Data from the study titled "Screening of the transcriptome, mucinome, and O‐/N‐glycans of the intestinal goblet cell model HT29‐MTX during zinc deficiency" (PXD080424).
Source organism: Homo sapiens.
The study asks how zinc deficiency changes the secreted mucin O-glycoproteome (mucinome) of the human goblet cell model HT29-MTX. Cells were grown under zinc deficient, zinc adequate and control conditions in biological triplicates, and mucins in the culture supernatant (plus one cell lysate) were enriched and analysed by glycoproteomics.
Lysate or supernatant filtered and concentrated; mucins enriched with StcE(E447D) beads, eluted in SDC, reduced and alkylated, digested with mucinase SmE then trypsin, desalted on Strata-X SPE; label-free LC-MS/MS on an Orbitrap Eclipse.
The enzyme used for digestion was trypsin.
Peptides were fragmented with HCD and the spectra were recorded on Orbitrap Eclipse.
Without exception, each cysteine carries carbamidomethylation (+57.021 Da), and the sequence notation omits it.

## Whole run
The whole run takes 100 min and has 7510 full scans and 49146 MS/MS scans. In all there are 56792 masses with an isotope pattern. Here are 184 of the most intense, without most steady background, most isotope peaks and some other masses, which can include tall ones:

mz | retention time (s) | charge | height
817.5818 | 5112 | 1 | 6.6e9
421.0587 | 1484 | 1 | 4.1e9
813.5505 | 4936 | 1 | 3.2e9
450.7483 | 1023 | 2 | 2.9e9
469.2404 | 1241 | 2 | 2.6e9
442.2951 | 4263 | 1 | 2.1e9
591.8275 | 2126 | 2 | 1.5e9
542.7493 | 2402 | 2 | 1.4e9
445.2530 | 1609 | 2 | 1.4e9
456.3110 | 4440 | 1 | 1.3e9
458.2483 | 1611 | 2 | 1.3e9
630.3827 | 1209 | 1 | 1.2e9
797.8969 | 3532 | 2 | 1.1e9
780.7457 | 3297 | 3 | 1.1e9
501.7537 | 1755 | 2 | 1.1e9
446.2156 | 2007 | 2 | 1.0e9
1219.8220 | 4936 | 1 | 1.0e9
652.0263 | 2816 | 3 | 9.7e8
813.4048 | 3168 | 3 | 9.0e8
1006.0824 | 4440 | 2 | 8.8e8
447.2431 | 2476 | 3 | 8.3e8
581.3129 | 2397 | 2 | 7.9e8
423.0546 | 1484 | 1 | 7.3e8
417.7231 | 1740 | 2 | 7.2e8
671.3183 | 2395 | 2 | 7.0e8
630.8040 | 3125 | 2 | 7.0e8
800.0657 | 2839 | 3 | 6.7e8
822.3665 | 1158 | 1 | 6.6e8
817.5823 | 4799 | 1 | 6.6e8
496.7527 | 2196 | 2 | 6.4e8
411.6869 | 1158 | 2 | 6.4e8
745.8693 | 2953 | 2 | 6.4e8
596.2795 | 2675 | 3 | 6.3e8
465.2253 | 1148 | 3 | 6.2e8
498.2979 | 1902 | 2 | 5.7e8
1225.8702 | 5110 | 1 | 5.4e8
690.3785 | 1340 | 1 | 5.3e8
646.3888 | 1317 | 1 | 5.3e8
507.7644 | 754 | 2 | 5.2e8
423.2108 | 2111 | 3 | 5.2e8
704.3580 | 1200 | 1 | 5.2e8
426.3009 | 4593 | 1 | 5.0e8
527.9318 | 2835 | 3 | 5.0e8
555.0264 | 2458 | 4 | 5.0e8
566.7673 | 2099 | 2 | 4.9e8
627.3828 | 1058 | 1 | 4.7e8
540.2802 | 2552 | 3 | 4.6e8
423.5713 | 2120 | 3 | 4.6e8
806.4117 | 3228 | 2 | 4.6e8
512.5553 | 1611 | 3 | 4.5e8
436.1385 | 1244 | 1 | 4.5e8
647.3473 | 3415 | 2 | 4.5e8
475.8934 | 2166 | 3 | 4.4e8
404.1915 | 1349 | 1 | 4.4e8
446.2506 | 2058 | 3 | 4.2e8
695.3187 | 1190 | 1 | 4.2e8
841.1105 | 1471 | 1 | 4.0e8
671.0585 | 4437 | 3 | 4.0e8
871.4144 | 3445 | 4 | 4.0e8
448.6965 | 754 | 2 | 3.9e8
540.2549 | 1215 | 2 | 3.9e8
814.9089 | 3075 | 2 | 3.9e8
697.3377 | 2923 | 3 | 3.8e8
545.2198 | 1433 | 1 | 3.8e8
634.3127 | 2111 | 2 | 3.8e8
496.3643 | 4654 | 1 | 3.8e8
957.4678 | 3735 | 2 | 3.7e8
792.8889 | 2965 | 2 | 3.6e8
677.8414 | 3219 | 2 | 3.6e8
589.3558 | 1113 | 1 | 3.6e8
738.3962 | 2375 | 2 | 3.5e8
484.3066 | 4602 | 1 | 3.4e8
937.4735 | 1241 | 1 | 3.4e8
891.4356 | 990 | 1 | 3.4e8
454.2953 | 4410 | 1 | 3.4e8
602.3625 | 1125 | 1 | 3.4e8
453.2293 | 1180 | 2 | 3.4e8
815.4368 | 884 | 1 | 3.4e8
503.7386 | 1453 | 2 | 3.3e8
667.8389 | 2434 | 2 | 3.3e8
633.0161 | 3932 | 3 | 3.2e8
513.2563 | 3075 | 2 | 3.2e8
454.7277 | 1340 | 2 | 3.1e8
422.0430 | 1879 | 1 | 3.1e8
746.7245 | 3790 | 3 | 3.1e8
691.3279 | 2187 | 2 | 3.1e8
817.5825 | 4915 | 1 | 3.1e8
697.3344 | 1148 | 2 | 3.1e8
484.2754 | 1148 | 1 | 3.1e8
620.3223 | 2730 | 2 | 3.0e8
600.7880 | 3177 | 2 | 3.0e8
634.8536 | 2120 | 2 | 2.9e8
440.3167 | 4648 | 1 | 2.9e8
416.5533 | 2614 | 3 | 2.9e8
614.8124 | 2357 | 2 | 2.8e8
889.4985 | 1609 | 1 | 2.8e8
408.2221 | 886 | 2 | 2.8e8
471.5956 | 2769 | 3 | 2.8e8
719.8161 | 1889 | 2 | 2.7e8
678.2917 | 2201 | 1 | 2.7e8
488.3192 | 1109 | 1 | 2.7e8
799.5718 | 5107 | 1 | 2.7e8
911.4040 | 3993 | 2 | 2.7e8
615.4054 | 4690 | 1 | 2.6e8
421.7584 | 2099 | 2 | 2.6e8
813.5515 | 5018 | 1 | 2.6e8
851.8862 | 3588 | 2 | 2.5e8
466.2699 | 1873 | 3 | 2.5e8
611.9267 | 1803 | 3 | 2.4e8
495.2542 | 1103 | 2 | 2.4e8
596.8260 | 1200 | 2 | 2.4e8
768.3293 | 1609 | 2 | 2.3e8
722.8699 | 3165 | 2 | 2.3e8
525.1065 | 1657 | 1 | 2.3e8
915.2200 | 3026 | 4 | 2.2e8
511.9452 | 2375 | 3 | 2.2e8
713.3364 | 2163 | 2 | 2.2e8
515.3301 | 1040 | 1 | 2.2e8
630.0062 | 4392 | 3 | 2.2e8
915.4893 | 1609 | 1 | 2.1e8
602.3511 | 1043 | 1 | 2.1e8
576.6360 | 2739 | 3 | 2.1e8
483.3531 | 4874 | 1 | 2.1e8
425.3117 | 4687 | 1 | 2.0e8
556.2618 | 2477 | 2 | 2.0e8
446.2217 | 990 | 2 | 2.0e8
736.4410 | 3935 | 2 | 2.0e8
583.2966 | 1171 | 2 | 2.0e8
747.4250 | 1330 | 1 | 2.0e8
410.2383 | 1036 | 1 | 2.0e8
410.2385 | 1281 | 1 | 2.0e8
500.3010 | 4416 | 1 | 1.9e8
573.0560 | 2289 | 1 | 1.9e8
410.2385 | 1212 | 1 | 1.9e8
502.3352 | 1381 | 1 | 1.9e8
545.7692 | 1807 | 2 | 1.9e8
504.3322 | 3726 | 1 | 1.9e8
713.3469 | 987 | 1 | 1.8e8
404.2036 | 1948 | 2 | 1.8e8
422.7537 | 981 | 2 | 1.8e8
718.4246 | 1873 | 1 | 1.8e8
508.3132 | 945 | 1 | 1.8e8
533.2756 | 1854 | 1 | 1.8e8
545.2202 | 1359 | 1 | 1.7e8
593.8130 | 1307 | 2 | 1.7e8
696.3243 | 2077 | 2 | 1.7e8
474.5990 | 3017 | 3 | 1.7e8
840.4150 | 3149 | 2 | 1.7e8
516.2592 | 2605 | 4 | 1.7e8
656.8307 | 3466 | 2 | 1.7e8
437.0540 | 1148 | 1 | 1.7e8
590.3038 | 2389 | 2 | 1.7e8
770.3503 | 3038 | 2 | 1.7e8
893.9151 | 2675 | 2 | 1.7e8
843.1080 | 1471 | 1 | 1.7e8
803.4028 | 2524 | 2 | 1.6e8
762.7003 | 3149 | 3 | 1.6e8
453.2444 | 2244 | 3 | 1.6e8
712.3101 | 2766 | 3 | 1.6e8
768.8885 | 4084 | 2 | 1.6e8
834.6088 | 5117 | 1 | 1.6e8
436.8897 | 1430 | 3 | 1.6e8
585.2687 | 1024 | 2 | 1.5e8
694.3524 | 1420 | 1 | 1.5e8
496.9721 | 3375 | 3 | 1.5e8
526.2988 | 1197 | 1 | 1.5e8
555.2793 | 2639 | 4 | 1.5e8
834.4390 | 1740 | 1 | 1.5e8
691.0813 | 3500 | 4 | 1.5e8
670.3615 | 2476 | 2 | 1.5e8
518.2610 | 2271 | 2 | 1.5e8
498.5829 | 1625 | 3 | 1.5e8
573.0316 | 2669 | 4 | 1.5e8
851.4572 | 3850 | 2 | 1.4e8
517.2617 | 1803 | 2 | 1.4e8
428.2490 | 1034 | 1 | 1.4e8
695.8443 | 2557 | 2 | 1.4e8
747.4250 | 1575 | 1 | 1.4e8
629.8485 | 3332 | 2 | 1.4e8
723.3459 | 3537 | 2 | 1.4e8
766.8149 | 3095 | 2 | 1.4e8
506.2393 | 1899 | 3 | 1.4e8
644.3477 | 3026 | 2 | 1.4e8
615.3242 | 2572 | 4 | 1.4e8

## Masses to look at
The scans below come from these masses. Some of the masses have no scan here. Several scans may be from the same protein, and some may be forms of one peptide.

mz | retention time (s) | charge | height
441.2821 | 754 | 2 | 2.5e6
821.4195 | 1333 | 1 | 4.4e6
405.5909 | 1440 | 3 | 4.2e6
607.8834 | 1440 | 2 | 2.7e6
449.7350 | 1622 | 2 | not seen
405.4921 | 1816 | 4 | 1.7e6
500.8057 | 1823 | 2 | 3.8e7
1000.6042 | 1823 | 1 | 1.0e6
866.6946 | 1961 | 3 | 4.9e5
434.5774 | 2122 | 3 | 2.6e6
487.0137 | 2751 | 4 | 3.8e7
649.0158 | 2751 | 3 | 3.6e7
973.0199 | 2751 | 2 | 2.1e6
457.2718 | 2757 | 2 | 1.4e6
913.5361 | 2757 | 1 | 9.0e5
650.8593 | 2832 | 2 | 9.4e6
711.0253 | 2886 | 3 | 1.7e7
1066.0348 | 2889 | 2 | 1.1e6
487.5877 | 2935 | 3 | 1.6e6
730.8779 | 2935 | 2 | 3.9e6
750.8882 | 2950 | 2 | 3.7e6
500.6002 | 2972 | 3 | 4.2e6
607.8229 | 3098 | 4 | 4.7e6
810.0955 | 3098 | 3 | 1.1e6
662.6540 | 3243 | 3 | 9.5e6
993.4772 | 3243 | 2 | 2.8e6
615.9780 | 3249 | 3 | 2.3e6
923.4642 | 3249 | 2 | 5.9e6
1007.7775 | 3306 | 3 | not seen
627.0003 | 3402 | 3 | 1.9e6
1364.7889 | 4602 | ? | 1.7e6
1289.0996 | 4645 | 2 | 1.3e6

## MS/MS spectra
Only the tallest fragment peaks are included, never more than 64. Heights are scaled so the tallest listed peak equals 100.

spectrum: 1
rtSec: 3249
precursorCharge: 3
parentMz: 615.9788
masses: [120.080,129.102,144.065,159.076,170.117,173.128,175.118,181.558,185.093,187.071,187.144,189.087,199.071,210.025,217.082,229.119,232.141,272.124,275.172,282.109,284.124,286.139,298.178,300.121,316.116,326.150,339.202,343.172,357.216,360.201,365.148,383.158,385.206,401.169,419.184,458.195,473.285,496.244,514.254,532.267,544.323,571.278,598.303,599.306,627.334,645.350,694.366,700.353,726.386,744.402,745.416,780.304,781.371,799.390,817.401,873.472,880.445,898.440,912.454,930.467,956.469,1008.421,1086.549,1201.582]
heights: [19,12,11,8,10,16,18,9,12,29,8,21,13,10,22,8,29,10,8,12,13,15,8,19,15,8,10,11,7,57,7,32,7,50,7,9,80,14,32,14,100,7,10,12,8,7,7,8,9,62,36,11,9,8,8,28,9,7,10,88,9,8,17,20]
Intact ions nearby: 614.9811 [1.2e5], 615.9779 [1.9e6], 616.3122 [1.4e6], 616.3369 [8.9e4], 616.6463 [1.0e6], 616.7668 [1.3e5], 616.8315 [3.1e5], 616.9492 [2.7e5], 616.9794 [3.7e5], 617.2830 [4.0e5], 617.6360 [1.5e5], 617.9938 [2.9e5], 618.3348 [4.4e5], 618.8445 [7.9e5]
Peak labels: 175.118 -> y1 +R; 532.267 -> y4 +GYH; 645.350 -> y5 +L; 930.467 -> b8; 1201.582 -> b10 +DR; 514.254 -> y4-H2O; 300.121 -> b5-H2O++; 912.454 -> b8-H2O; 120.080 -> imm. F
Peptide candidates:
1) HAFNM(+15.99)LISDRLGYHR 85%

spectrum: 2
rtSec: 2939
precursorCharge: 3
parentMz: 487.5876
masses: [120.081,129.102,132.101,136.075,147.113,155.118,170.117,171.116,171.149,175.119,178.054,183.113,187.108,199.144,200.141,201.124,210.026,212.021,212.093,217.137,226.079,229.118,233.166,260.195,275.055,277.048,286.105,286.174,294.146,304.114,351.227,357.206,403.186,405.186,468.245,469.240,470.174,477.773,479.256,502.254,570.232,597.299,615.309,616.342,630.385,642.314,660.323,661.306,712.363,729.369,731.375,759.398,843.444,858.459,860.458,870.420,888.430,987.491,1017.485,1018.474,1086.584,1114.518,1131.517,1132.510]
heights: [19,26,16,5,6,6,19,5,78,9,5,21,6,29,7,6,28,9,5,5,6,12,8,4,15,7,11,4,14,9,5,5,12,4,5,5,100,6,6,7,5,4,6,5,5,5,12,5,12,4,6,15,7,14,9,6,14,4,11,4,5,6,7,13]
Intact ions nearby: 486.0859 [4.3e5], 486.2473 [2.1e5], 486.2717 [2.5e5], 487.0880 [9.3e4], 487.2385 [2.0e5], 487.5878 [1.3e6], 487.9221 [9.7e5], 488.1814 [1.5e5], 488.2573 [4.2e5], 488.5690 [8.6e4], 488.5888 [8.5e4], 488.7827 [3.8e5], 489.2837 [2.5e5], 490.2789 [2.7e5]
Peak labels: 132.101 -> y1 +I; 199.144 -> b2 +VV; 286.174 -> b3 +S; 502.254 -> b5 +SE; 858.459 -> b8 +VKE; 1086.584 -> b10 +VE; 229.118 -> y2-NH3; 171.149 -> a2; 286.105 -> internal-SSE-H2O; 304.114 -> internal-SSE; 403.186 -> internal-VSSE
Peptide candidates:
1) VVSSEVKEVEENI 99%

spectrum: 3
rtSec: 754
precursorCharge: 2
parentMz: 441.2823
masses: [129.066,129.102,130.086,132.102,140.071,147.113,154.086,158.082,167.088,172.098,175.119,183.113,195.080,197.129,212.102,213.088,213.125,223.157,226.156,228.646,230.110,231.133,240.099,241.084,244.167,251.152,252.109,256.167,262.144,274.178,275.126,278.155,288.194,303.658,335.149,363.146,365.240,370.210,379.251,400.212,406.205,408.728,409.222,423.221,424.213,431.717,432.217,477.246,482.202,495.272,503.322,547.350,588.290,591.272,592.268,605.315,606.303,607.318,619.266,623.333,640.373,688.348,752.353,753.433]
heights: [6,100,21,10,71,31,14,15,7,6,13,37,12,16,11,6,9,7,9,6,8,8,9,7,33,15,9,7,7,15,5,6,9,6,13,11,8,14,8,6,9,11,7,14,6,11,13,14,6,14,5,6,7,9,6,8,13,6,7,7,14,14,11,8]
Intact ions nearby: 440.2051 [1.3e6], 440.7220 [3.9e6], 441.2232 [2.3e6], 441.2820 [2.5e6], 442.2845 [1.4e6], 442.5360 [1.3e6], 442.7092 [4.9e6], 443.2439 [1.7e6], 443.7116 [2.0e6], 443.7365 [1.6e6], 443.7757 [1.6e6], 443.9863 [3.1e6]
Peak labels: 147.113 -> y1 +K; 262.144 -> y2 +D; 503.322 -> y4 +LK; 640.373 -> y5 +H; 379.251 -> b3 +KLH; 129.102 -> y1-H2O; 130.086 -> y1-NH3
Peptide candidates:
1) KLHLKDK 85%

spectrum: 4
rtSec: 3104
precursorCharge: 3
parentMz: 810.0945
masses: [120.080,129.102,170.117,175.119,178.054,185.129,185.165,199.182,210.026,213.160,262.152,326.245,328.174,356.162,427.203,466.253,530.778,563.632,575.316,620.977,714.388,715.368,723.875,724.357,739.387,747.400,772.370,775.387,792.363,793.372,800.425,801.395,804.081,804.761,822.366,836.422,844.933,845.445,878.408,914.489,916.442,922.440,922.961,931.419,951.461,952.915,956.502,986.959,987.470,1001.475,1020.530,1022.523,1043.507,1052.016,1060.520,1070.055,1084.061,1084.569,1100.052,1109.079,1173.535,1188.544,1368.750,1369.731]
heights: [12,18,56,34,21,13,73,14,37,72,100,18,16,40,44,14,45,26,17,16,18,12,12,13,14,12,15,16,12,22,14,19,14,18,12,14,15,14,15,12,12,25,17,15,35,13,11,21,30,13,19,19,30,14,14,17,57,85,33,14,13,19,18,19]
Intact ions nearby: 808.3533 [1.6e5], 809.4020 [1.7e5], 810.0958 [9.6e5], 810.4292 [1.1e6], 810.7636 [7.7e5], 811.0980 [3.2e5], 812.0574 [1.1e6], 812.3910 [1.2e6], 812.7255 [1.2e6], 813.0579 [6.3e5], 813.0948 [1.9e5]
Peak labels: 175.119 -> y1 +R; 262.152 -> y2 +S; 575.316 -> y5 +LAE; 775.387 -> y7 +AE; 466.253 -> y8++ +R; 1060.520 -> y9 +E; 530.778 -> y9++; 723.875 -> y12++ +RTE; 844.933 -> y14++ +LE; 1052.016 -> y18++; 213.160 -> b2 +LV; 326.245 -> b3 +I; 1368.750 -> b12; 1084.061 -> b19++; 1043.507 -> y9-NH3; 715.368 -> y12-NH3++; 836.422 -> y14-NH3++; 922.440 -> y16-NH3++; 986.959 -> y17-NH3++; 1100.052 -> y19-NH3++; 185.165 -> a2; 804.081 -> precursor-H2O+++; 185.129 -> internal-LA; 1084.569 -> b19++ isotope
Peptide candidates:
1) LVIIEGDLERTEERAELAESR 99%

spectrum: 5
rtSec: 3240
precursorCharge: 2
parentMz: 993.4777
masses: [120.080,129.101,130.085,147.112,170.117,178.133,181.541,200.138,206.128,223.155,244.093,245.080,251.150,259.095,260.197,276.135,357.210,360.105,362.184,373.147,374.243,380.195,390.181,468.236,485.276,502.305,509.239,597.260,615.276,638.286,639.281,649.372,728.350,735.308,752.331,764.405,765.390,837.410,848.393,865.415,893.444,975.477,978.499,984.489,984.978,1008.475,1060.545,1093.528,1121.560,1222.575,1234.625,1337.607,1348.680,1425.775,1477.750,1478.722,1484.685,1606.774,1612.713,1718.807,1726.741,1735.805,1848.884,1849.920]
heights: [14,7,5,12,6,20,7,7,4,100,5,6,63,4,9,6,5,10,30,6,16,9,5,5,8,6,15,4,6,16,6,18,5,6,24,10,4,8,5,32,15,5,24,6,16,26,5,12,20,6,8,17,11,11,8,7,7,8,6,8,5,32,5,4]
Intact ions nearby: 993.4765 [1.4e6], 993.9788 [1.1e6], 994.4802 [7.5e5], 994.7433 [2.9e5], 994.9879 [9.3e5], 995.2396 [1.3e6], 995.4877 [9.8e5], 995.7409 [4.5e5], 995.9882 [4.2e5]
Peak labels: 147.112 -> y1 +K; 260.197 -> y2 +L; 374.243 -> y3 +N; 502.305 -> y4 +Q; 649.372 -> y5 +F; 764.405 -> y6 +D; 893.444 -> y7 +E; 1008.475 -> y8 +D; 1121.560 -> y9 +I; 1234.625 -> y10 +L; 1348.680 -> y11 +N; 1477.750 -> y12 +E; 1606.774 -> y13 +E; 1735.805 -> y14 +E; 1848.884 -> y15 +I; 251.150 -> b2 +HI; 380.195 -> b3 +E; 509.239 -> b4 +E; 638.286 -> b5 +E; 752.331 -> b6 +N; 865.415 -> b7 +L; 978.499 -> b8 +I; 1093.528 -> b9 +D; 1222.575 -> b10 +E; 1337.607 -> b11 +D; 1484.685 -> b12 +F; 1612.713 -> b13 +Q; 1726.741 -> b14 +N; 130.085 -> y1-NH3; 357.210 -> y3-NH3; 485.276 -> y4-NH3; 1718.807 -> y14-NH3; 362.184 -> b3-H2O; 735.308 -> b6-NH3; 848.393 -> b7-NH3; 223.155 -> a2; 984.489 -> precursor-H2O++; 984.978 -> precursor-NH3++; 244.093 -> internal-EN; 245.080 -> internal-DE; 259.095 -> internal-EE; 276.135 -> internal-FQ; 360.105 -> internal-DED; 390.181 -> internal-FQN; 120.080 -> imm. F
Peptide candidates:
1) HIEEENLIDEDFQNLK 99%

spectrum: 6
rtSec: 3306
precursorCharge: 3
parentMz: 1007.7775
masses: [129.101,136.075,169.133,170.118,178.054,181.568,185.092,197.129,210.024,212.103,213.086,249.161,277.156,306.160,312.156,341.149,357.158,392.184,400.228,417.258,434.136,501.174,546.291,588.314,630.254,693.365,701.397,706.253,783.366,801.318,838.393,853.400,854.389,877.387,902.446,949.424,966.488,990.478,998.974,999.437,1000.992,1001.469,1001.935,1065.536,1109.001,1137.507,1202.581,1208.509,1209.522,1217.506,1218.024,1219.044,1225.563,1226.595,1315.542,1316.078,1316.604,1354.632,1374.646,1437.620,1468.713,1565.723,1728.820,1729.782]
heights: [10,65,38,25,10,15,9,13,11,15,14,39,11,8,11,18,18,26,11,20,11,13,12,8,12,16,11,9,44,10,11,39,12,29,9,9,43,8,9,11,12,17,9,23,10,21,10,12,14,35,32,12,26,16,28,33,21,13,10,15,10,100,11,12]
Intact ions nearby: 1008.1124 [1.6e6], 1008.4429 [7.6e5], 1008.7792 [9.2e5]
Peak labels: 417.258 -> y3 +NRK; 546.291 -> y4 +E; 693.365 -> y5 +F; 853.400 -> y6 +C; 966.488 -> y7 +L; 1065.536 -> y8 +V; 1225.563 -> y9 +C; 1354.632 -> y10 +E; 1565.723 -> y12 +PN; 783.366 -> y12++; 1109.001 -> y18++; 1137.507 -> y19++ +G; 1217.506 -> y20++ +C; 877.387 -> y22+++ +PV; 277.156 -> b2 +IY; 392.184 -> b3 +D; 588.314 -> b5 +PV; 129.101 -> y1-H2O; 400.228 -> y3-NH3; 1208.509 -> y20-H2O++; 249.161 -> a2; 169.133 -> internal-PV-CO; 185.092 -> internal-DP-CO; 197.129 -> internal-PV; 212.103 -> internal-PN; 213.086 -> internal-DP; 312.156 -> internal-DPV; 341.149 -> internal-PNE; 357.158 -> internal-PVC; 434.136 -> internal-CGTD; 501.174 -> internal-PNEC; 630.254 -> internal-PVCGTD; 136.075 -> imm. Y
Peptide candidates:
1) IYDPVCGTDGNTYPNECVLCFENRK 99%

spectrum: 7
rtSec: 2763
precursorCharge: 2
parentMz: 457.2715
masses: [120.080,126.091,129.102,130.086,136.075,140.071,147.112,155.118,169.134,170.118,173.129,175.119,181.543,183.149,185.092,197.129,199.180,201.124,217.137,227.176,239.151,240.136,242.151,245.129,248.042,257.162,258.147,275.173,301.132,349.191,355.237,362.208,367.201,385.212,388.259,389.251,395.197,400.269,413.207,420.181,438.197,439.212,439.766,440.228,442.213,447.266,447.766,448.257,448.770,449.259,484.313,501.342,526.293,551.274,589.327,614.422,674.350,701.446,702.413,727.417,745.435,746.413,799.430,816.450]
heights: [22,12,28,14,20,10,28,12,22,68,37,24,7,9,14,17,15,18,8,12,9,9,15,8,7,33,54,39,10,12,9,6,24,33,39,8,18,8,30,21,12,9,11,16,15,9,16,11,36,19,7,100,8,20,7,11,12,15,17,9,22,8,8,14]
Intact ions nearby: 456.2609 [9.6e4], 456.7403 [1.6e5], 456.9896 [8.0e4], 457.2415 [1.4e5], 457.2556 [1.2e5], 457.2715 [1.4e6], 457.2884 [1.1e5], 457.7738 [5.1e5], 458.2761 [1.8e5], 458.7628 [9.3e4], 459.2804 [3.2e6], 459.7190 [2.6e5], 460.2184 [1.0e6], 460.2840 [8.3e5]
Peak labels: 147.112 -> y1 +K; 275.173 -> y2 +Q; 388.259 -> y3 +I; 501.342 -> y4 +L; 614.422 -> y5 +I; 701.446 -> y6 +S; 413.207 -> b4; 526.293 -> b5 +L; 129.102 -> y1-H2O; 130.086 -> y1-NH3; 257.162 -> y2-H2O; 258.147 -> y2-NH3; 484.313 -> y4-NH3; 395.197 -> b4-H2O; 185.092 -> a2; 385.212 -> a4; 448.257 -> precursor-H2O++; 448.770 -> precursor-NH3++; 355.237 -> internal-LIQ
Peptide candidates:
1) (-17.03)-QTSILIQK 99%

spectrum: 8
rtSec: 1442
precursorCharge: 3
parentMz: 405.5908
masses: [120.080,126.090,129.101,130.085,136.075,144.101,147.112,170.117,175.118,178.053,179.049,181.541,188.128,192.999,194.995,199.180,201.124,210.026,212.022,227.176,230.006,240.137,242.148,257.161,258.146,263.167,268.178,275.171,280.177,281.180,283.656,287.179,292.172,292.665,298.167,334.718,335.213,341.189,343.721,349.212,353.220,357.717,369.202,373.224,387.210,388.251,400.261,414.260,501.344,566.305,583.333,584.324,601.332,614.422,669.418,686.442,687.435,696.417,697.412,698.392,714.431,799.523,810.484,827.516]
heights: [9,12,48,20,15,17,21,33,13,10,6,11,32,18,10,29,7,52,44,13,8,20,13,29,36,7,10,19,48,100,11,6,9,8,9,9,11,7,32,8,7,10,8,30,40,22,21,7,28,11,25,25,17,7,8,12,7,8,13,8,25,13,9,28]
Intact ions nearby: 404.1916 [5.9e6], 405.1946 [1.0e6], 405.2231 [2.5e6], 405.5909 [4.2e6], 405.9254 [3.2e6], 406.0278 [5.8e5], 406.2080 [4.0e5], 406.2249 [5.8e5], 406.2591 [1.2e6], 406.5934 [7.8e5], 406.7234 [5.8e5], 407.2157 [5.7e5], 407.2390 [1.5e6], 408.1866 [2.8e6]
Relative to scan 7, the neutral mass is about 301.22 Da heavier. Shared peaks include scan 7's y1, y2, y3, y4 and y5. Moved by the same mass: that scan's b4 to 714.431 (b6 here), b5 to 827.516 (b7 here).
Peak labels: 147.112 -> y1 +K; 275.171 -> y2 +Q; 388.251 -> y3 +I; 501.344 -> y4 +L; 614.422 -> y5 +I; 601.332 -> b5; 714.431 -> b6 +I; 357.717 -> b6++; 827.516 -> b7 +L; 414.260 -> b7++; 129.101 -> y1-H2O; 130.085 -> y1-NH3; 257.161 -> y2-H2O; 258.146 -> y2-NH3; 268.178 -> b2-NH3; 583.333 -> b5-H2O; 584.324 -> b5-NH3; 292.172 -> b5-H2O++; 292.665 -> b5-NH3++; 696.417 -> b6-H2O; 697.412 -> b6-NH3; 810.484 -> b7-NH3
Peptide candidates:
1) KRQTSILIQK 99%

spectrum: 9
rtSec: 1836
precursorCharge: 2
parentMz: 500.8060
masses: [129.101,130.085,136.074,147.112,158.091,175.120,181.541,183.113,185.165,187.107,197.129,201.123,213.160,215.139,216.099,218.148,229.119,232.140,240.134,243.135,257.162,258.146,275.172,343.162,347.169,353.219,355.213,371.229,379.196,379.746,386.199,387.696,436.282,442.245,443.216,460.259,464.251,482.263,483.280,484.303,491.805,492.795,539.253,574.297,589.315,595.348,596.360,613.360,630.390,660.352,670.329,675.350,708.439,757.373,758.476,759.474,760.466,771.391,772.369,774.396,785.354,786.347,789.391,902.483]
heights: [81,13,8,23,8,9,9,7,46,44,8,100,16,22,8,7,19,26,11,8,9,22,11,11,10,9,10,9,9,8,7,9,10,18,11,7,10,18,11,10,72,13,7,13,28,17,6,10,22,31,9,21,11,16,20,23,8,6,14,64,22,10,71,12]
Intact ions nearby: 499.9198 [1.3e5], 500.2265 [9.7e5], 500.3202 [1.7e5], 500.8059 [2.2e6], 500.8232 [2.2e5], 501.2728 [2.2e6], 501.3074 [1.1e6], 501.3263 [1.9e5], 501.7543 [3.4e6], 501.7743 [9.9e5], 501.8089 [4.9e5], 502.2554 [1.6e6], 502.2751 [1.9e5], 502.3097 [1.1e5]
Peak labels: 147.112 -> y1 +K; 275.172 -> y2 +Q; 630.390 -> y5 +ELI; 758.476 -> y6 +K; 379.746 -> y6++; 436.282 -> y7++ +L; 243.135 -> b2 +EL; 371.229 -> b3 +K; 613.360 -> b5 +EL; 129.101 -> y1-H2O; 130.085 -> y1-NH3; 257.162 -> y2-H2O; 258.146 -> y2-NH3; 353.219 -> b3-H2O; 482.263 -> b4-H2O; 595.348 -> b5-H2O; 708.439 -> b6-H2O; 355.213 -> b6-NH3++; 215.139 -> a2; 491.805 -> precursor-H2O++
Peptide candidates:
1) ELKELIQK 98%

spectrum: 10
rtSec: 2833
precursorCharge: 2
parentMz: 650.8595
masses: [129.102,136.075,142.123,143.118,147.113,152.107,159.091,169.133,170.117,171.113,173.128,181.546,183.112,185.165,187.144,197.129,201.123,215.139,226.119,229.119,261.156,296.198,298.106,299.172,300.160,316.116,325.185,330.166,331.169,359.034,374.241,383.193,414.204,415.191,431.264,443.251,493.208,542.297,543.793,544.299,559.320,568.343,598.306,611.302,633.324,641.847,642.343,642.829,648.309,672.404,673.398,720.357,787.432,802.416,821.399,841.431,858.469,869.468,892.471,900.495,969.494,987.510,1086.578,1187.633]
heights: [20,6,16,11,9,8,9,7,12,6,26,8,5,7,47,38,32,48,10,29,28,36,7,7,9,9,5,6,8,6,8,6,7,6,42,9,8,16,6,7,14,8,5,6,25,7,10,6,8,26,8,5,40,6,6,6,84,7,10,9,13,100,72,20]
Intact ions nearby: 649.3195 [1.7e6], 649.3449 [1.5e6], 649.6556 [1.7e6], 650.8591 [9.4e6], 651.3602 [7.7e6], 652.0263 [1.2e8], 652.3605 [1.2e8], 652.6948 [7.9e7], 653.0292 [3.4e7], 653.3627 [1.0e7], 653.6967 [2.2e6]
Peak labels: 147.113 -> y1 +K; 261.156 -> y2 +N; 374.241 -> y3 +L; 431.264 -> y4 +G; 559.320 -> y5 +Q; 672.404 -> y6 +L; 787.432 -> y7 +D; 858.469 -> y8 +A; 987.510 -> y9 +E; 1086.578 -> y10 +V; 543.793 -> y10++; 1187.633 -> y11 +T; 215.139 -> b2 +LT; 443.251 -> b4 +VE; 129.102 -> y1-H2O; 542.297 -> y5-NH3; 969.494 -> y9-H2O; 197.129 -> b2-H2O; 296.198 -> b3-H2O; 611.302 -> b6-H2O; 187.144 -> a2; 642.343 -> precursor-NH3++; 143.118 -> internal-GL-CO; 171.113 -> internal-GL; 173.128 -> internal-TV-CO; 183.112 -> internal-TV-H2O; 201.123 -> internal-TV; 229.119 -> internal-VE; 298.106 -> internal-EAD-H2O; 299.172 -> internal-LQG; 316.116 -> internal-EAD; 330.166 -> internal-TVE; 544.299 -> y10++ isotope
Peptide candidates:
1) LTVEADLQGLNK 99%

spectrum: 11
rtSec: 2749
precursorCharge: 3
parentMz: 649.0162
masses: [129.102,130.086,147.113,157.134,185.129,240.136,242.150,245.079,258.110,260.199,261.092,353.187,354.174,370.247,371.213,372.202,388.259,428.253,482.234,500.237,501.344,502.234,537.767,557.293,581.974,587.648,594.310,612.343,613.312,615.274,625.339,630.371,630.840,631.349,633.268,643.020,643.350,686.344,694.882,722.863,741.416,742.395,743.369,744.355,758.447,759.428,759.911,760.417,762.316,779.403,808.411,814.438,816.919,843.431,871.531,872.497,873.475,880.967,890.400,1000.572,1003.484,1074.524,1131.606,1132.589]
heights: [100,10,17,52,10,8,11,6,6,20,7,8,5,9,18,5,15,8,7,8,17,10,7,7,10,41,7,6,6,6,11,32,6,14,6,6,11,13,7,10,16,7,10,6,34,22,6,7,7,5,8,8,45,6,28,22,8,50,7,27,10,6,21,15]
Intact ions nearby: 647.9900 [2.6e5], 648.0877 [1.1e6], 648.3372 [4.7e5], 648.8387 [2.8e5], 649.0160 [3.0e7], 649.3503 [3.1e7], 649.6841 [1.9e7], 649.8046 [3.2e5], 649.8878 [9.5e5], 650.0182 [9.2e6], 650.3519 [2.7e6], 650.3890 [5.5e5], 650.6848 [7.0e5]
Peak labels: 147.113 -> y1 +K; 260.199 -> y2 +L; 388.259 -> y3 +Q; 501.344 -> y4 +I; 758.447 -> y6 +QE; 871.531 -> y7 +L; 1000.572 -> y8 +E; 1131.606 -> y9 +M; 694.882 -> y11++ +EK; 816.919 -> y13++ +DE; 880.967 -> y14++ +K; 587.648 -> y14+++; 625.339 -> y15+++ +L; 185.129 -> b2 +AL; 428.253 -> b4 +KD; 557.293 -> b5 +E; 686.344 -> b6 +E; 814.438 -> b7 +K; 1074.524 -> b9 +ME; 537.767 -> b9++; 594.310 -> b10++ +L; 722.863 -> b12++ +QE; 779.403 -> b13++ +I; 843.431 -> b14++ +Q; 129.102 -> y1-H2O; 130.086 -> y1-NH3; 370.247 -> y3-H2O; 741.416 -> y6-NH3; 371.213 -> y6-NH3++; 808.411 -> y13-NH3++; 157.134 -> a2; 643.020 -> precursor-H2O+++; 643.350 -> precursor-NH3+++; 242.150 -> internal-LQ; 245.079 -> internal-DE; 258.110 -> internal-QE; 261.092 -> internal-ME; 500.237 -> internal-ELQE; 502.234 -> internal-MELQ
Peptide candidates:
1) ALKDEEKMELQEIQLK 99%

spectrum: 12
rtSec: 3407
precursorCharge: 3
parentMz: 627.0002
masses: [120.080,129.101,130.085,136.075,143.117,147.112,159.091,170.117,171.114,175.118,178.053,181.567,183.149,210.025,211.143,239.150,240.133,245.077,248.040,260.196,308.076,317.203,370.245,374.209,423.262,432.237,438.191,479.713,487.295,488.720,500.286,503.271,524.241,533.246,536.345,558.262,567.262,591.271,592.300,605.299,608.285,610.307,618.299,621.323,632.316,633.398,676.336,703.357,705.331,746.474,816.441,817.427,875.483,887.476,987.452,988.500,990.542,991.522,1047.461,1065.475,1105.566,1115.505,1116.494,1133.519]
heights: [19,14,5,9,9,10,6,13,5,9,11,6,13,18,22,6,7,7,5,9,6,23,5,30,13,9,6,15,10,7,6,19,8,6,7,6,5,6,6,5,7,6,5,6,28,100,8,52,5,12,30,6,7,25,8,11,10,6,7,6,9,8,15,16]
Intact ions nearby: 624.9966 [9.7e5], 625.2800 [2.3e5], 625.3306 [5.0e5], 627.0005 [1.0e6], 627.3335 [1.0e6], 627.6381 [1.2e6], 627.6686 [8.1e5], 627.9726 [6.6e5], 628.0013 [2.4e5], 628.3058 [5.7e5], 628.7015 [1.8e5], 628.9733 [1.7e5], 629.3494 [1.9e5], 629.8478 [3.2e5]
Peak labels: 147.112 -> y1 +K; 260.196 -> y2 +L; 423.262 -> y3 +Y; 536.345 -> y4 +L; 633.398 -> y5 +P; 317.203 -> y5++; 746.474 -> y6 +I; 990.542 -> y8 +DE; 1105.566 -> y9 +D; 370.245 -> b3 +QKL; 1133.519 -> b9; 567.262 -> b9++; 129.101 -> y1-H2O; 130.085 -> y1-NH3; 239.150 -> b2-H2O; 240.133 -> b2-NH3; 120.080 -> b2-H2O++; 500.286 -> b4-NH3; 987.452 -> b8-NH3; 1115.505 -> b9-H2O; 1116.494 -> b9-NH3; 558.262 -> b9-H2O++; 621.323 -> precursor-NH3+++; 374.209 -> internal-PLY; 487.295 -> internal-IPLY; 136.075 -> imm. Y
Peptide candidates:
1) QKLFQEDDEIPLYLK 99%
Probable second peptide in the scan: AVCM(+15.99)LSNTTAIAEAWAR [z=3] - 171.114 -> b2; 175.118 -> y1; 432.237 -> y3; 503.271 -> y4; 632.316 -> y5; 703.357 -> y6; 816.441 -> y7; 887.476 -> y8; 1065.475 -> b10

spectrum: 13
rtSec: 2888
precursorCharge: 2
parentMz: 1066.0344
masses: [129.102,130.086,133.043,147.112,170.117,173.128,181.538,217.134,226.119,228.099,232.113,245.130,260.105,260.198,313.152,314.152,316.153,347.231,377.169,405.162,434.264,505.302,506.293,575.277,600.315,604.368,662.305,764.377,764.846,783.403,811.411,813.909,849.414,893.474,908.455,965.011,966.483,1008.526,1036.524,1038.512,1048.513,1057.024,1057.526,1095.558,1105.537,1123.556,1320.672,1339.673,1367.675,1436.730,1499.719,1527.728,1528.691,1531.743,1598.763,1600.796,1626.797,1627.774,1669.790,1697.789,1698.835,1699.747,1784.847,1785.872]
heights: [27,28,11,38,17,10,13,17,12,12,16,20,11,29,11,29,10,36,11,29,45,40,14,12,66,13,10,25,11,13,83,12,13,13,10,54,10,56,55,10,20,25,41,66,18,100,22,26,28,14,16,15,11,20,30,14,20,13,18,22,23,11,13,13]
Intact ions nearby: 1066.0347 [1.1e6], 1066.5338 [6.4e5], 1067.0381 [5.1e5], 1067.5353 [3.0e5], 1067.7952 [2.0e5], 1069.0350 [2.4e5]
Peak labels: 147.112 -> y1 +K; 260.198 -> y2 +L; 347.231 -> y3 +S; 434.264 -> y4 +S; 505.302 -> y5 +A; 604.368 -> y6 +V; 1008.526 -> y9 +PFC; 1095.558 -> y10 +S; 1320.672 -> y12 +PQ; 965.011 -> y17++; 316.153 -> b3 +SDL; 600.315 -> b5 +QR; 811.411 -> b7 +PN; 908.455 -> b8 +P; 1036.524 -> b9 +Q; 1123.556 -> b10 +S; 1367.675 -> b12 +PF; 1527.728 -> b13 +C; 1626.797 -> b14 +V; 849.414 -> b15++ +A; 1784.847 -> b16 +S; 129.102 -> y1-H2O; 130.086 -> y1-NH3; 1105.537 -> b10-H2O; 1499.719 -> a13; 1057.024 -> precursor-H2O++; 1057.526 -> precursor-NH3++; 217.134 -> internal-PF-CO; 226.119 -> internal-PQ; 245.130 -> internal-PF; 313.152 -> internal-PQS; 405.162 -> internal-PFC; 662.305 -> internal-PFCVAS; 133.043 -> imm. C(cam)
Peptide candidates:
1) SDLQRPNPQSPFCVASSLK 99%

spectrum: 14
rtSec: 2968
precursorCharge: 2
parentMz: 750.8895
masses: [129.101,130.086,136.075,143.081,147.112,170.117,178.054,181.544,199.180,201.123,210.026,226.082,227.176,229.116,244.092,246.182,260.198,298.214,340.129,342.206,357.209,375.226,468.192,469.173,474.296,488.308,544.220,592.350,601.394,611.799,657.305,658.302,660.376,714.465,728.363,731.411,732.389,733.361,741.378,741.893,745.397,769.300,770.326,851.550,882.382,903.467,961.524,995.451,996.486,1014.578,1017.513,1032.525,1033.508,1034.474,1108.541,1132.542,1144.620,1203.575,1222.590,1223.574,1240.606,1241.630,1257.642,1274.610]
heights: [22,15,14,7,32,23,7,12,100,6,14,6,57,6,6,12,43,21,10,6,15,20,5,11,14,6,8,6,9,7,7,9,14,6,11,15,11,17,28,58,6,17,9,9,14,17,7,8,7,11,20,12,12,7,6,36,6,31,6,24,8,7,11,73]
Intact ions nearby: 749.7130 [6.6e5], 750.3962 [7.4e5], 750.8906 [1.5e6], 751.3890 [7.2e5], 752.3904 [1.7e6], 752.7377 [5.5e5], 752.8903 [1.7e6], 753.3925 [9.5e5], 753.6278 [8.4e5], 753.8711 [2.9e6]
Peak labels: 147.112 -> y1 +K; 260.198 -> y2 +I; 375.226 -> y3 +D; 488.308 -> y4 +L; 601.394 -> y5 +L; 714.465 -> y6 +I; 851.550 -> y7 +H; 1014.578 -> y8 +Y; 244.092 -> b2 +QN(+0.98); 129.101 -> y1-H2O; 130.086 -> y1-NH3; 357.209 -> y3-H2O; 226.082 -> b2-H2O; 340.129 -> b3-H2O; 469.173 -> b4-H2O; 769.300 -> b6-H2O; 882.382 -> b7-H2O; 995.451 -> b8-H2O; 1108.541 -> b9-H2O; 1223.574 -> b10-H2O; 741.893 -> precursor-H2O++; 136.075 -> imm. Y
Peptide candidates:
1) QN(+0.98)NEYHILLDIK 55%
2) Q(+0.98)NNEYHILLDIK 25%
3) QNN(+0.98)EYHILLDIK 10%

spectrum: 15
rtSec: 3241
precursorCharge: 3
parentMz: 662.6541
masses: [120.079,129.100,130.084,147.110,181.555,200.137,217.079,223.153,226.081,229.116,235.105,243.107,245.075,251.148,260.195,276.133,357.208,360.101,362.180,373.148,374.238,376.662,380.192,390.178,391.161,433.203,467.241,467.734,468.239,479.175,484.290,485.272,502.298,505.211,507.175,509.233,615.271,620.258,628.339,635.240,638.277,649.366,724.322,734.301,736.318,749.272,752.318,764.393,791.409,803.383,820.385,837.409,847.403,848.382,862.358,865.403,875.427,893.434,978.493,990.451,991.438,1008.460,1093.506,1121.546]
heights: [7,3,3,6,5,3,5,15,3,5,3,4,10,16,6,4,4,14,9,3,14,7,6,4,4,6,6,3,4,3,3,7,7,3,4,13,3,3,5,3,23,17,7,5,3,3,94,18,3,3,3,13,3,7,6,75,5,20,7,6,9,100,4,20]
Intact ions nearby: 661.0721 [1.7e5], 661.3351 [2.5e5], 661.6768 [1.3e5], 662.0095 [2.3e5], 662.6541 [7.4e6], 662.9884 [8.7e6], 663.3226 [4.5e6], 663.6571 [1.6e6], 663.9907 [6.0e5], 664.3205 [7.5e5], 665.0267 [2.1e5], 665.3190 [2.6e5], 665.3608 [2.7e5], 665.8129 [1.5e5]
The same neutral mass as scan 5, in a different charge state and at about the same time. The peaks in common include that scan's y2, y3, y4, y5, y6, y7, y8 and y9.
Peak labels: 147.110 -> y1 +K; 260.195 -> y2 +L; 374.238 -> y3 +N; 502.298 -> y4 +Q; 649.366 -> y5 +F; 764.393 -> y6 +D; 893.434 -> y7 +E; 1008.460 -> y8 +D; 1121.546 -> y9 +I; 251.148 -> b2 +HI; 380.192 -> b3 +E; 509.233 -> b4 +E; 638.277 -> b5 +E; 752.318 -> b6 +N; 376.662 -> b6++; 865.403 -> b7 +L; 433.203 -> b7++; 978.493 -> b8 +I; 1093.506 -> b9 +D; 130.084 -> y1-NH3; 357.208 -> y3-NH3; 484.290 -> y4-H2O; 485.272 -> y4-NH3; 875.427 -> y7-H2O; 990.451 -> y8-H2O; 991.438 -> y8-NH3; 362.180 -> b3-H2O; 734.301 -> b6-H2O; 848.382 -> b7-NH3; 223.153 -> a2; 724.322 -> a6; 837.409 -> a7; 217.079 -> internal-DE-CO; 229.116 -> internal-ID; 243.107 -> internal-QN; 245.075 -> internal-DE; 276.133 -> internal-FQ; 360.101 -> internal-DED; 390.178 -> internal-FQN; 391.161 -> internal-DFQ; 120.079 -> imm. F
Peptide candidates:
1) HIEEENLIDEDFQNLK 99%

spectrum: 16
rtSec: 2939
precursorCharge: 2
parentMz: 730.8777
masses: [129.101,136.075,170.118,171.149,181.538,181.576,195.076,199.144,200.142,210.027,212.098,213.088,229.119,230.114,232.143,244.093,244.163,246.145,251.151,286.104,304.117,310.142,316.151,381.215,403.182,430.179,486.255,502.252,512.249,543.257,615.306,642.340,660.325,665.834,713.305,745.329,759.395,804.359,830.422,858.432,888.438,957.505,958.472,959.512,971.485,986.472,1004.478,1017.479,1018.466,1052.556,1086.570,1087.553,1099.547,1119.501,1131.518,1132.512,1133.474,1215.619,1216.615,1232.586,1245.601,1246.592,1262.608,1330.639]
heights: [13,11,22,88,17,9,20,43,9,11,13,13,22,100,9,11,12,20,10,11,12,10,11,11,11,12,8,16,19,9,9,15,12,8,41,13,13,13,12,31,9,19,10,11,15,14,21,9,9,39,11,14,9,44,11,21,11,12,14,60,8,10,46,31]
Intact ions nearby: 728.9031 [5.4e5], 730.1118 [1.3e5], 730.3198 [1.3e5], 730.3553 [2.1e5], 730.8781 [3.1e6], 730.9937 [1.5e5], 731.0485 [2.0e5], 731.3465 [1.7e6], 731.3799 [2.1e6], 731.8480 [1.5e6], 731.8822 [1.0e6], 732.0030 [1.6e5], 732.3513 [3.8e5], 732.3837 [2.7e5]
The same neutral mass as scan 2, in a different charge state and at about the same time. Recurring here: that scan's b2, b5 and b10.
Peak labels: 246.145 -> y2 +NI; 959.512 -> y8; 1262.608 -> y11 +SSE; 199.144 -> b2 +VV; 502.252 -> b5 +SSE; 1086.570 -> b10; 1215.619 -> b11 +E; 229.119 -> y2-NH3; 171.149 -> a2; 286.104 -> internal-SSE-H2O; 304.117 -> internal-SSE; 316.151 -> internal-SEV; 403.182 -> internal-VSSE; 486.255 -> internal-EVKE; 1216.615 -> b11 isotope
Peptide candidates:
1) VVSSEVKEVEENI 90%
Probable second peptide in the scan: TQIDSLYEHIQD [z=2] - 230.114 -> b2; 512.249 -> y4; 804.359 -> y6; 1119.501 -> y9; 1232.586 -> y10

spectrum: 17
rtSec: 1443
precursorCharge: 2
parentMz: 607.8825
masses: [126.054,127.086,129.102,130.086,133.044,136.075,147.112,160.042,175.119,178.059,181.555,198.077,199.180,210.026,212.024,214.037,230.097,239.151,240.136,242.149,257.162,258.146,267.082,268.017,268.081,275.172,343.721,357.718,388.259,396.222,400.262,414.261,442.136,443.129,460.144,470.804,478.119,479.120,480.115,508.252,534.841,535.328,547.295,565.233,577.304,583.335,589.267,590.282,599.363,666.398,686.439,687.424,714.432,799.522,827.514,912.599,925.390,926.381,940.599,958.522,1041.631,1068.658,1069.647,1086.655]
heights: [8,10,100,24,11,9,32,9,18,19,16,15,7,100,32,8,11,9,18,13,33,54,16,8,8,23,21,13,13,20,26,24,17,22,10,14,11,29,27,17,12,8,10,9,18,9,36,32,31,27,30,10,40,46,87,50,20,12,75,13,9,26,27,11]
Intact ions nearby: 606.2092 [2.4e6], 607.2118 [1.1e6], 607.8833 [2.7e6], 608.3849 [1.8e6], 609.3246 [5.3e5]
Same neutral mass as scan 8, at another charge and at about the same time. The peaks in common include that scan's b6, b6++, b7, b7++, y1, y2 and y3.
Peak labels: 147.112 -> y1 +K; 275.172 -> y2 +Q; 388.259 -> y3 +I; 714.432 -> b6; 357.718 -> b6++; 827.514 -> b7 +L; 414.261 -> b7++; 940.599 -> b8 +I; 470.804 -> b8++; 1068.658 -> b9 +Q; 129.102 -> y1-H2O; 130.086 -> y1-NH3; 257.162 -> y2-H2O; 258.146 -> y2-NH3; 1069.647 -> y9-NH3; 535.328 -> y9-NH3++; 583.335 -> b5-H2O; 686.439 -> a6; 799.522 -> a7; 912.599 -> a8
Peptide candidates:
1) KRQTSILIQK 98%

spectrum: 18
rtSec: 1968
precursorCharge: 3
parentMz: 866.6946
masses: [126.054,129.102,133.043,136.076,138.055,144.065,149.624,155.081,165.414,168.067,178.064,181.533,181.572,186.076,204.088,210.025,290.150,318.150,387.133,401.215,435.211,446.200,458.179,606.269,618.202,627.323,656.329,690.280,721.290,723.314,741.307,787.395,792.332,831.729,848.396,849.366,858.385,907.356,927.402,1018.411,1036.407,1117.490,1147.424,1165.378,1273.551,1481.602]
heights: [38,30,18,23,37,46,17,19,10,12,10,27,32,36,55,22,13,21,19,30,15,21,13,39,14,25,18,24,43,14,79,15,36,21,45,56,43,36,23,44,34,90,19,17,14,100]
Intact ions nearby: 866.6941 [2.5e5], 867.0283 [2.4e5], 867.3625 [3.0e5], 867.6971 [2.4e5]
Peak labels: 606.269 -> y5; 721.290 -> y6 +N(+0.98); 792.332 -> y7 +A; 907.356 -> y8 +D; 1036.407 -> y9 +E; 1481.602 -> y13; 741.307 -> y13++; 401.215 -> b5; 858.385 -> b9; 1018.411 -> b10 +C; 1117.490 -> b11 +V; 129.102 -> y1-H2O; 1147.424 -> y10-NH3; 155.081 -> internal-PG; 387.133 -> internal-PEC; 618.202 -> internal-PECAC; 690.280 -> internal-PGYQED; 133.043 -> imm. C(cam); 136.076 -> imm. Y
Peptide candidates:
1) KSGGAPECACVPGYQEDAN(+0.98)GNCQK 90%

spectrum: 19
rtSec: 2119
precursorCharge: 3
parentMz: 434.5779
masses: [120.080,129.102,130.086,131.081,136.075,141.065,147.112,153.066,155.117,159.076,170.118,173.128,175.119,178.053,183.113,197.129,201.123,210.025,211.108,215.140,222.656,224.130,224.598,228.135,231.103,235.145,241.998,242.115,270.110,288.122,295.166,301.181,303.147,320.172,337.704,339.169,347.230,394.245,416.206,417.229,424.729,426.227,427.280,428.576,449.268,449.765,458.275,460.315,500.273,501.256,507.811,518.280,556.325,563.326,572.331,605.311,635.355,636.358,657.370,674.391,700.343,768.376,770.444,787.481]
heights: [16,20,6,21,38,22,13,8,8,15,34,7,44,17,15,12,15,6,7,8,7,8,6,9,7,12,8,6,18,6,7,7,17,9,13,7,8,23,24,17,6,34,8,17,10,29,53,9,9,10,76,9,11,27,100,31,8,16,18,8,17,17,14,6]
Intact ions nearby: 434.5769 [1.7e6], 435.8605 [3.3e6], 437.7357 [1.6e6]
Peak labels: 175.119 -> y1 +R; 222.656 -> y3++ +LR; 674.391 -> y5 +TE; 337.704 -> y5++; 787.481 -> y6 +L; 394.245 -> y6++; 458.275 -> y7++ +Q; 507.811 -> y8++ +V; 572.331 -> y9++ +E; 159.076 -> b2 +GT; 288.122 -> b3 +E; 427.280 -> y3-NH3; 556.325 -> y4-NH3; 657.370 -> y5-NH3; 770.444 -> y6-NH3; 449.268 -> y7-H2O++; 449.765 -> y7-NH3++; 563.326 -> y9-H2O++; 141.065 -> b2-H2O; 270.110 -> b3-H2O; 131.081 -> a2; 428.576 -> precursor-H2O+++; 197.129 -> internal-LT-H2O; 215.140 -> internal-LT; 228.135 -> internal-VQ
Peptide candidates:
1) GTEVQLTELRR 99%

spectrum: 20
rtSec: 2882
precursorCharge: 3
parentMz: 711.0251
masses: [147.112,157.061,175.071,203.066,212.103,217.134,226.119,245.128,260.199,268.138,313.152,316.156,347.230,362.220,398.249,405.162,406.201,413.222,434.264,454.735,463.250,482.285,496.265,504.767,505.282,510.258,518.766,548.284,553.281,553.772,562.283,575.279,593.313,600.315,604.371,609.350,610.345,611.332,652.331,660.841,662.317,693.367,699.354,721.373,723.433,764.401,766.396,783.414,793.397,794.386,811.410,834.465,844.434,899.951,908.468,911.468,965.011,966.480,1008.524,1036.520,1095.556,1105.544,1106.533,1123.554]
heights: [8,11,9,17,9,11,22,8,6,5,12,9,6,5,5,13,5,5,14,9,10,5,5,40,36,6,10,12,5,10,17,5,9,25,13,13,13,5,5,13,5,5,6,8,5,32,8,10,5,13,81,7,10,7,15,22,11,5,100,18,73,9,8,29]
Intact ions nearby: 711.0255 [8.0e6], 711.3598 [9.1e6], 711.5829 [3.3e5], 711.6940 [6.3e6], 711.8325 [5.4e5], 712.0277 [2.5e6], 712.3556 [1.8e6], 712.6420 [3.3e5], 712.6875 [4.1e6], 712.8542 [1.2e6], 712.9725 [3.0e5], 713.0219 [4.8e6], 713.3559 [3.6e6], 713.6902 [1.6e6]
Same neutral mass as scan 13, at another charge and at about the same time. The peaks in common include that scan's y1, y2, y3, y4, y6, y9, y10 and y17++.
Peak labels: 147.112 -> y1 +K; 260.199 -> y2 +L; 347.230 -> y3 +S; 434.264 -> y4 +S; 604.371 -> y6 +VA; 764.401 -> y7 +C; 911.468 -> y8 +F; 1008.524 -> y9 +P; 504.767 -> y9++; 1095.556 -> y10 +S; 548.284 -> y10++; 660.841 -> y12++ +PQ; 766.396 -> y14++ +PN; 844.434 -> y15++ +R; 965.011 -> y17++ +LQ; 203.066 -> b2 +SD; 316.156 -> b3 +L; 600.315 -> b5 +QR; 811.410 -> b7 +PN; 908.468 -> b8 +P; 454.735 -> b8++; 1036.520 -> b9 +Q; 518.766 -> b9++; 1123.554 -> b10 +S; 562.283 -> b10++; 652.331 -> y12-NH3++; 899.951 -> y16-NH3++; 793.397 -> b7-H2O; 794.386 -> b7-NH3; 510.258 -> b9-NH3++; 1105.544 -> b10-H2O; 1106.533 -> b10-NH3; 553.281 -> b10-H2O++; 553.772 -> b10-NH3++; 175.071 -> a2; 783.414 -> a7; 212.103 -> internal-PN; 217.134 -> internal-PF-CO; 226.119 -> internal-PQ; 245.128 -> internal-PF; 313.152 -> internal-PQS; 405.162 -> internal-PFC; 496.265 -> internal-QRPN
Peptide candidates:
1) SDLQRPNPQSPFCVASSLK 99%

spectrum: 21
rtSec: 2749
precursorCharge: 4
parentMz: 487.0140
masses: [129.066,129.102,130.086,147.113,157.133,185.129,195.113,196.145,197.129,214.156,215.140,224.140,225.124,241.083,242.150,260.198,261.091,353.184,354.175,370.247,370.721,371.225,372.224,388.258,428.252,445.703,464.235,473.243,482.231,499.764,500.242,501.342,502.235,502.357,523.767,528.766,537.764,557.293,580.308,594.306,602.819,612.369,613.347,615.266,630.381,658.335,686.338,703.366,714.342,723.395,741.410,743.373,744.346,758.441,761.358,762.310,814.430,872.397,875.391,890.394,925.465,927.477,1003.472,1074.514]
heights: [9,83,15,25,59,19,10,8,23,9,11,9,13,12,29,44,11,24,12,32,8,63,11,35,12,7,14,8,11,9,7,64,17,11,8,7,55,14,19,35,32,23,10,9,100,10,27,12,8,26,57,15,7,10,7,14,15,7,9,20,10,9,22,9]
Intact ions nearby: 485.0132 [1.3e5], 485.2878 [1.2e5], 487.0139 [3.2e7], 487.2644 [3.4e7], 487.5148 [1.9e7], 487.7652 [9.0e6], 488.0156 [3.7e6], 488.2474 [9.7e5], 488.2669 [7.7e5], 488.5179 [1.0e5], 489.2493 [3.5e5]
Same neutral mass as scan 11, at another charge and at about the same time. Shared peaks include that scan's b9, b9++, b10++, y1, y2, y3, y4 and y6.
Peak labels: 147.113 -> y1 +K; 260.198 -> y2 +L; 388.258 -> y3 +Q; 501.342 -> y4 +I; 630.381 -> y5 +E; 758.441 -> y6 +Q; 185.129 -> b2 +AL; 428.252 -> b4 +KD; 557.293 -> b5 +E; 686.338 -> b6 +E; 814.430 -> b7 +K; 473.243 -> b8++ +M; 1074.514 -> b9 +E; 537.764 -> b9++; 594.306 -> b10++ +L; 658.335 -> b11++ +Q; 482.231 -> b12+++ +E; 129.102 -> y1-H2O; 130.086 -> y1-NH3; 370.247 -> y3-H2O; 371.225 -> y3-NH3; 612.369 -> y5-H2O; 613.347 -> y5-NH3; 741.410 -> y6-NH3; 370.721 -> y6-H2O++; 927.477 -> b8-H2O; 464.235 -> b8-H2O++; 714.342 -> b12-NH3++; 157.133 -> a2; 214.156 -> internal-LQ-CO; 242.150 -> internal-LQ; 261.091 -> internal-ME; 502.235 -> internal-MELQ
Peptide candidates:
1) ALKDEEKMELQEIQLK 99%

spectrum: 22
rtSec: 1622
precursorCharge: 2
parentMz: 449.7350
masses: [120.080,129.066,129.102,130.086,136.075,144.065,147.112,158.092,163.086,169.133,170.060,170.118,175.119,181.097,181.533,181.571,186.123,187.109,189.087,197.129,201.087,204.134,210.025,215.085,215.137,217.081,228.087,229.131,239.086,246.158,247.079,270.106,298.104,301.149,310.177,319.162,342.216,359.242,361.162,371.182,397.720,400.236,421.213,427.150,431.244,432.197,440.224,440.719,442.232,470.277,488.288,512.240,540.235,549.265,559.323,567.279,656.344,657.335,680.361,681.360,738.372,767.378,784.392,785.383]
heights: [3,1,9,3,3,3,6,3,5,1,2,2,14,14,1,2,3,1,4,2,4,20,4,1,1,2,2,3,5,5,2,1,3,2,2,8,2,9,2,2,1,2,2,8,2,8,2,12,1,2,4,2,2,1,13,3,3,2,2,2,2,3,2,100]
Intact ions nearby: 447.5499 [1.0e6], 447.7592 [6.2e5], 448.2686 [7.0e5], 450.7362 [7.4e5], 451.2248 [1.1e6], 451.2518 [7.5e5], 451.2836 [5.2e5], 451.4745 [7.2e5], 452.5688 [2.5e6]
Peak labels: 175.119 -> y1 +R; 246.158 -> y2 +A; 359.242 -> y3 +I; 488.288 -> y4 +E; 559.323 -> y5 +A; 785.383 -> y7 +Q(-17.03)D; 540.235 -> b5; 158.092 -> y1-NH3; 229.131 -> y2-NH3; 342.216 -> y3-NH3; 470.277 -> y4-H2O; 656.344 -> y6-H2O; 767.378 -> y7-H2O; 197.129 -> a2; 512.240 -> a5; 201.087 -> internal-AE; 298.104 -> internal-Q(-17.03)DA; 427.150 -> internal-Q(-17.03)DAE
Peptide candidates:
1) LQ(-17.03)DAEIAR 75%

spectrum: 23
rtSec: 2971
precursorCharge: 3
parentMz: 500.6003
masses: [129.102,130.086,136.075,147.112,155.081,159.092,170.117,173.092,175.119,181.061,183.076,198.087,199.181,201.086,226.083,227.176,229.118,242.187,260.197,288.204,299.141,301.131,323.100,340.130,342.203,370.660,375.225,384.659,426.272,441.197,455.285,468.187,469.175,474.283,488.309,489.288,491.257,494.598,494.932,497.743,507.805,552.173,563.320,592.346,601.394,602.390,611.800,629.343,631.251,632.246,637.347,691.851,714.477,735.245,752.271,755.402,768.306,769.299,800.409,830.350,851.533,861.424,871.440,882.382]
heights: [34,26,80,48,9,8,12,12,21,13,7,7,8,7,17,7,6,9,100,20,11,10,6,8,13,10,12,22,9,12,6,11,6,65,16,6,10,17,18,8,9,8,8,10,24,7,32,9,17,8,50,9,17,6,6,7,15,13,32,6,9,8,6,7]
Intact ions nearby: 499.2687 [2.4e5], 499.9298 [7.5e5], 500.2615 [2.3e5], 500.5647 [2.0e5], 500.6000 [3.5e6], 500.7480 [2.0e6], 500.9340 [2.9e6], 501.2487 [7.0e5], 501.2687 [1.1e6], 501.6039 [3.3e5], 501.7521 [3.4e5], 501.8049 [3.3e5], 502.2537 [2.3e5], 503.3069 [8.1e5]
Peak labels: 147.112 -> y1 +K; 260.197 -> y2 +I; 375.225 -> y3 +D; 488.309 -> y4 +L; 601.394 -> y5 +L; 714.477 -> y6 +I; 851.533 -> y7 +H; 426.272 -> y7++; 507.805 -> y8++ +Y; 629.343 -> y10++ +NE; 129.102 -> y1-H2O; 130.086 -> y1-NH3; 242.187 -> y2-H2O; 563.320 -> y9-H2O++; 226.083 -> b2-NH3; 340.130 -> b3-NH3; 468.187 -> b4-H2O; 631.251 -> b5-H2O; 768.306 -> b6-H2O; 769.299 -> b6-NH3; 384.659 -> b6-H2O++; 882.382 -> b7-NH3; 441.197 -> b7-H2O++; 497.743 -> b8-H2O++; 611.800 -> b10-H2O++; 494.598 -> precursor-H2O+++; 199.181 -> internal-IL-CO; 227.176 -> internal-IL; 229.118 -> internal-LD; 301.131 -> internal-YH; 342.203 -> internal-LLD; 455.285 -> internal-ILLD; 136.075 -> imm. Y; 494.932 -> precursor-H2O+++ isotope
Peptide candidates:
1) QNNEYHILLDIK 99%

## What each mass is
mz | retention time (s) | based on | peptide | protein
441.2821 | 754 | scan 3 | KLHLKDK | RCN2
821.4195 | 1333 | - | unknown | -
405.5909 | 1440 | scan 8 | KRQTSILIQK | SPINK1
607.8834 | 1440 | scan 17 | KRQTSILIQK | SPINK1
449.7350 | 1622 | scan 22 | LQ(-17.03)DAEIAR (uncertain) | S100A6, if the peptide is right
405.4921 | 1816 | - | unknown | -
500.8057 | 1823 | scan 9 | ELKELIQK | S100A6 (or a close relative)
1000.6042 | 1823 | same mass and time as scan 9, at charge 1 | ELKELIQK | S100A6 (or a close relative)
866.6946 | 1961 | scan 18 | KSGGAPECACVPGYQEDAN(+0.98)GNCQK | MUC13
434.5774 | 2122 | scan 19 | GTEVQLTELRR | KRT20 (or a close relative)
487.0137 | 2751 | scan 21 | ALKDEEKMELQEIQLK | TPM3 (or a close relative)
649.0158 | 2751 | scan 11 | ALKDEEKMELQEIQLK | TPM3 (or a close relative)
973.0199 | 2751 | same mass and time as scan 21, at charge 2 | ALKDEEKMELQEIQLK | TPM3 (or a close relative)
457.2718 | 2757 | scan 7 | (-17.03)-QTSILIQK | SPINK1
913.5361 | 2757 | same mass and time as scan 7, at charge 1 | (-17.03)-QTSILIQK | SPINK1
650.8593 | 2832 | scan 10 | LTVEADLQGLNK | KRT20 (or a close relative)
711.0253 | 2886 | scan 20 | SDLQRPNPQSPFCVASSLK | MUC13
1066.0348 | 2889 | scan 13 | SDLQRPNPQSPFCVASSLK | MUC13
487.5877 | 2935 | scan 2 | VVSSEVKEVEENI | KRT20 (or a close relative)
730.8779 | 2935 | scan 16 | VVSSEVKEVEENI | KRT20 (or a close relative)
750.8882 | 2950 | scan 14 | QN(+0.98)NEYHILLDIK (site uncertain) | KRT20 (or a close relative)
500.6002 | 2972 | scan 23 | QNNEYHILLDIK | KRT20 (or a close relative)
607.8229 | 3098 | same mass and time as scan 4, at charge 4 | LVIIEGDLERTEERAELAESR | TPM3 (or a close relative)
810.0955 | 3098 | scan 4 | LVIIEGDLERTEERAELAESR | TPM3 (or a close relative)
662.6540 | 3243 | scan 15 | HIEEENLIDEDFQNLK | MUC13
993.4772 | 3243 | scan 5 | HIEEENLIDEDFQNLK | MUC13
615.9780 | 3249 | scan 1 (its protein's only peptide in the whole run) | HAFNM(+15.99)LISDRLGYHR | GALNT11 (rests on one peptide)
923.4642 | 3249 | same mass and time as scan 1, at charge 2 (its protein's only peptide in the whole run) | HAFNM(+15.99)LISDRLGYHR | GALNT11 (rests on one peptide)
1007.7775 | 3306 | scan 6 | IYDPVCGTDGNTYPNECVLCFENRK | SPINK1
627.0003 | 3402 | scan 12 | QKLFQEDDEIPLYLK | COX7A2
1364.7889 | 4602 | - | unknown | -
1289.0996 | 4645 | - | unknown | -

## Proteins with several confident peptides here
- Scans 2, 10, 14, 16, 19 and 23: 4 peptides of Keratin, type I cytoskeletal 20 (KRT20, P35900). These scans cover residues 167-178, 281-291, 349-360 and 412-424 of its 424 residues.
- Scans 4, 11 and 21: 2 peptides of Isoform 2 of Tropomyosin alpha-3 chain (TPM3, P06753-2). These scans cover residues 98-113 and 133-153 of its 248 residues. Each could also come from a close relative.
- Scans 5, 13, 15, 18 and 20: 3 peptides of Mucin-13 (MUC13, Q9H3R2). These scans cover residues 348-366, 382-405 and 453-468 of its 512 residues.
- Scans 6, 7, 8 and 17: 3 peptides of Serine protease inhibitor Kazal-type 1 (SPINK1, P00995). These scans cover residues 42-75 of its 79 residues.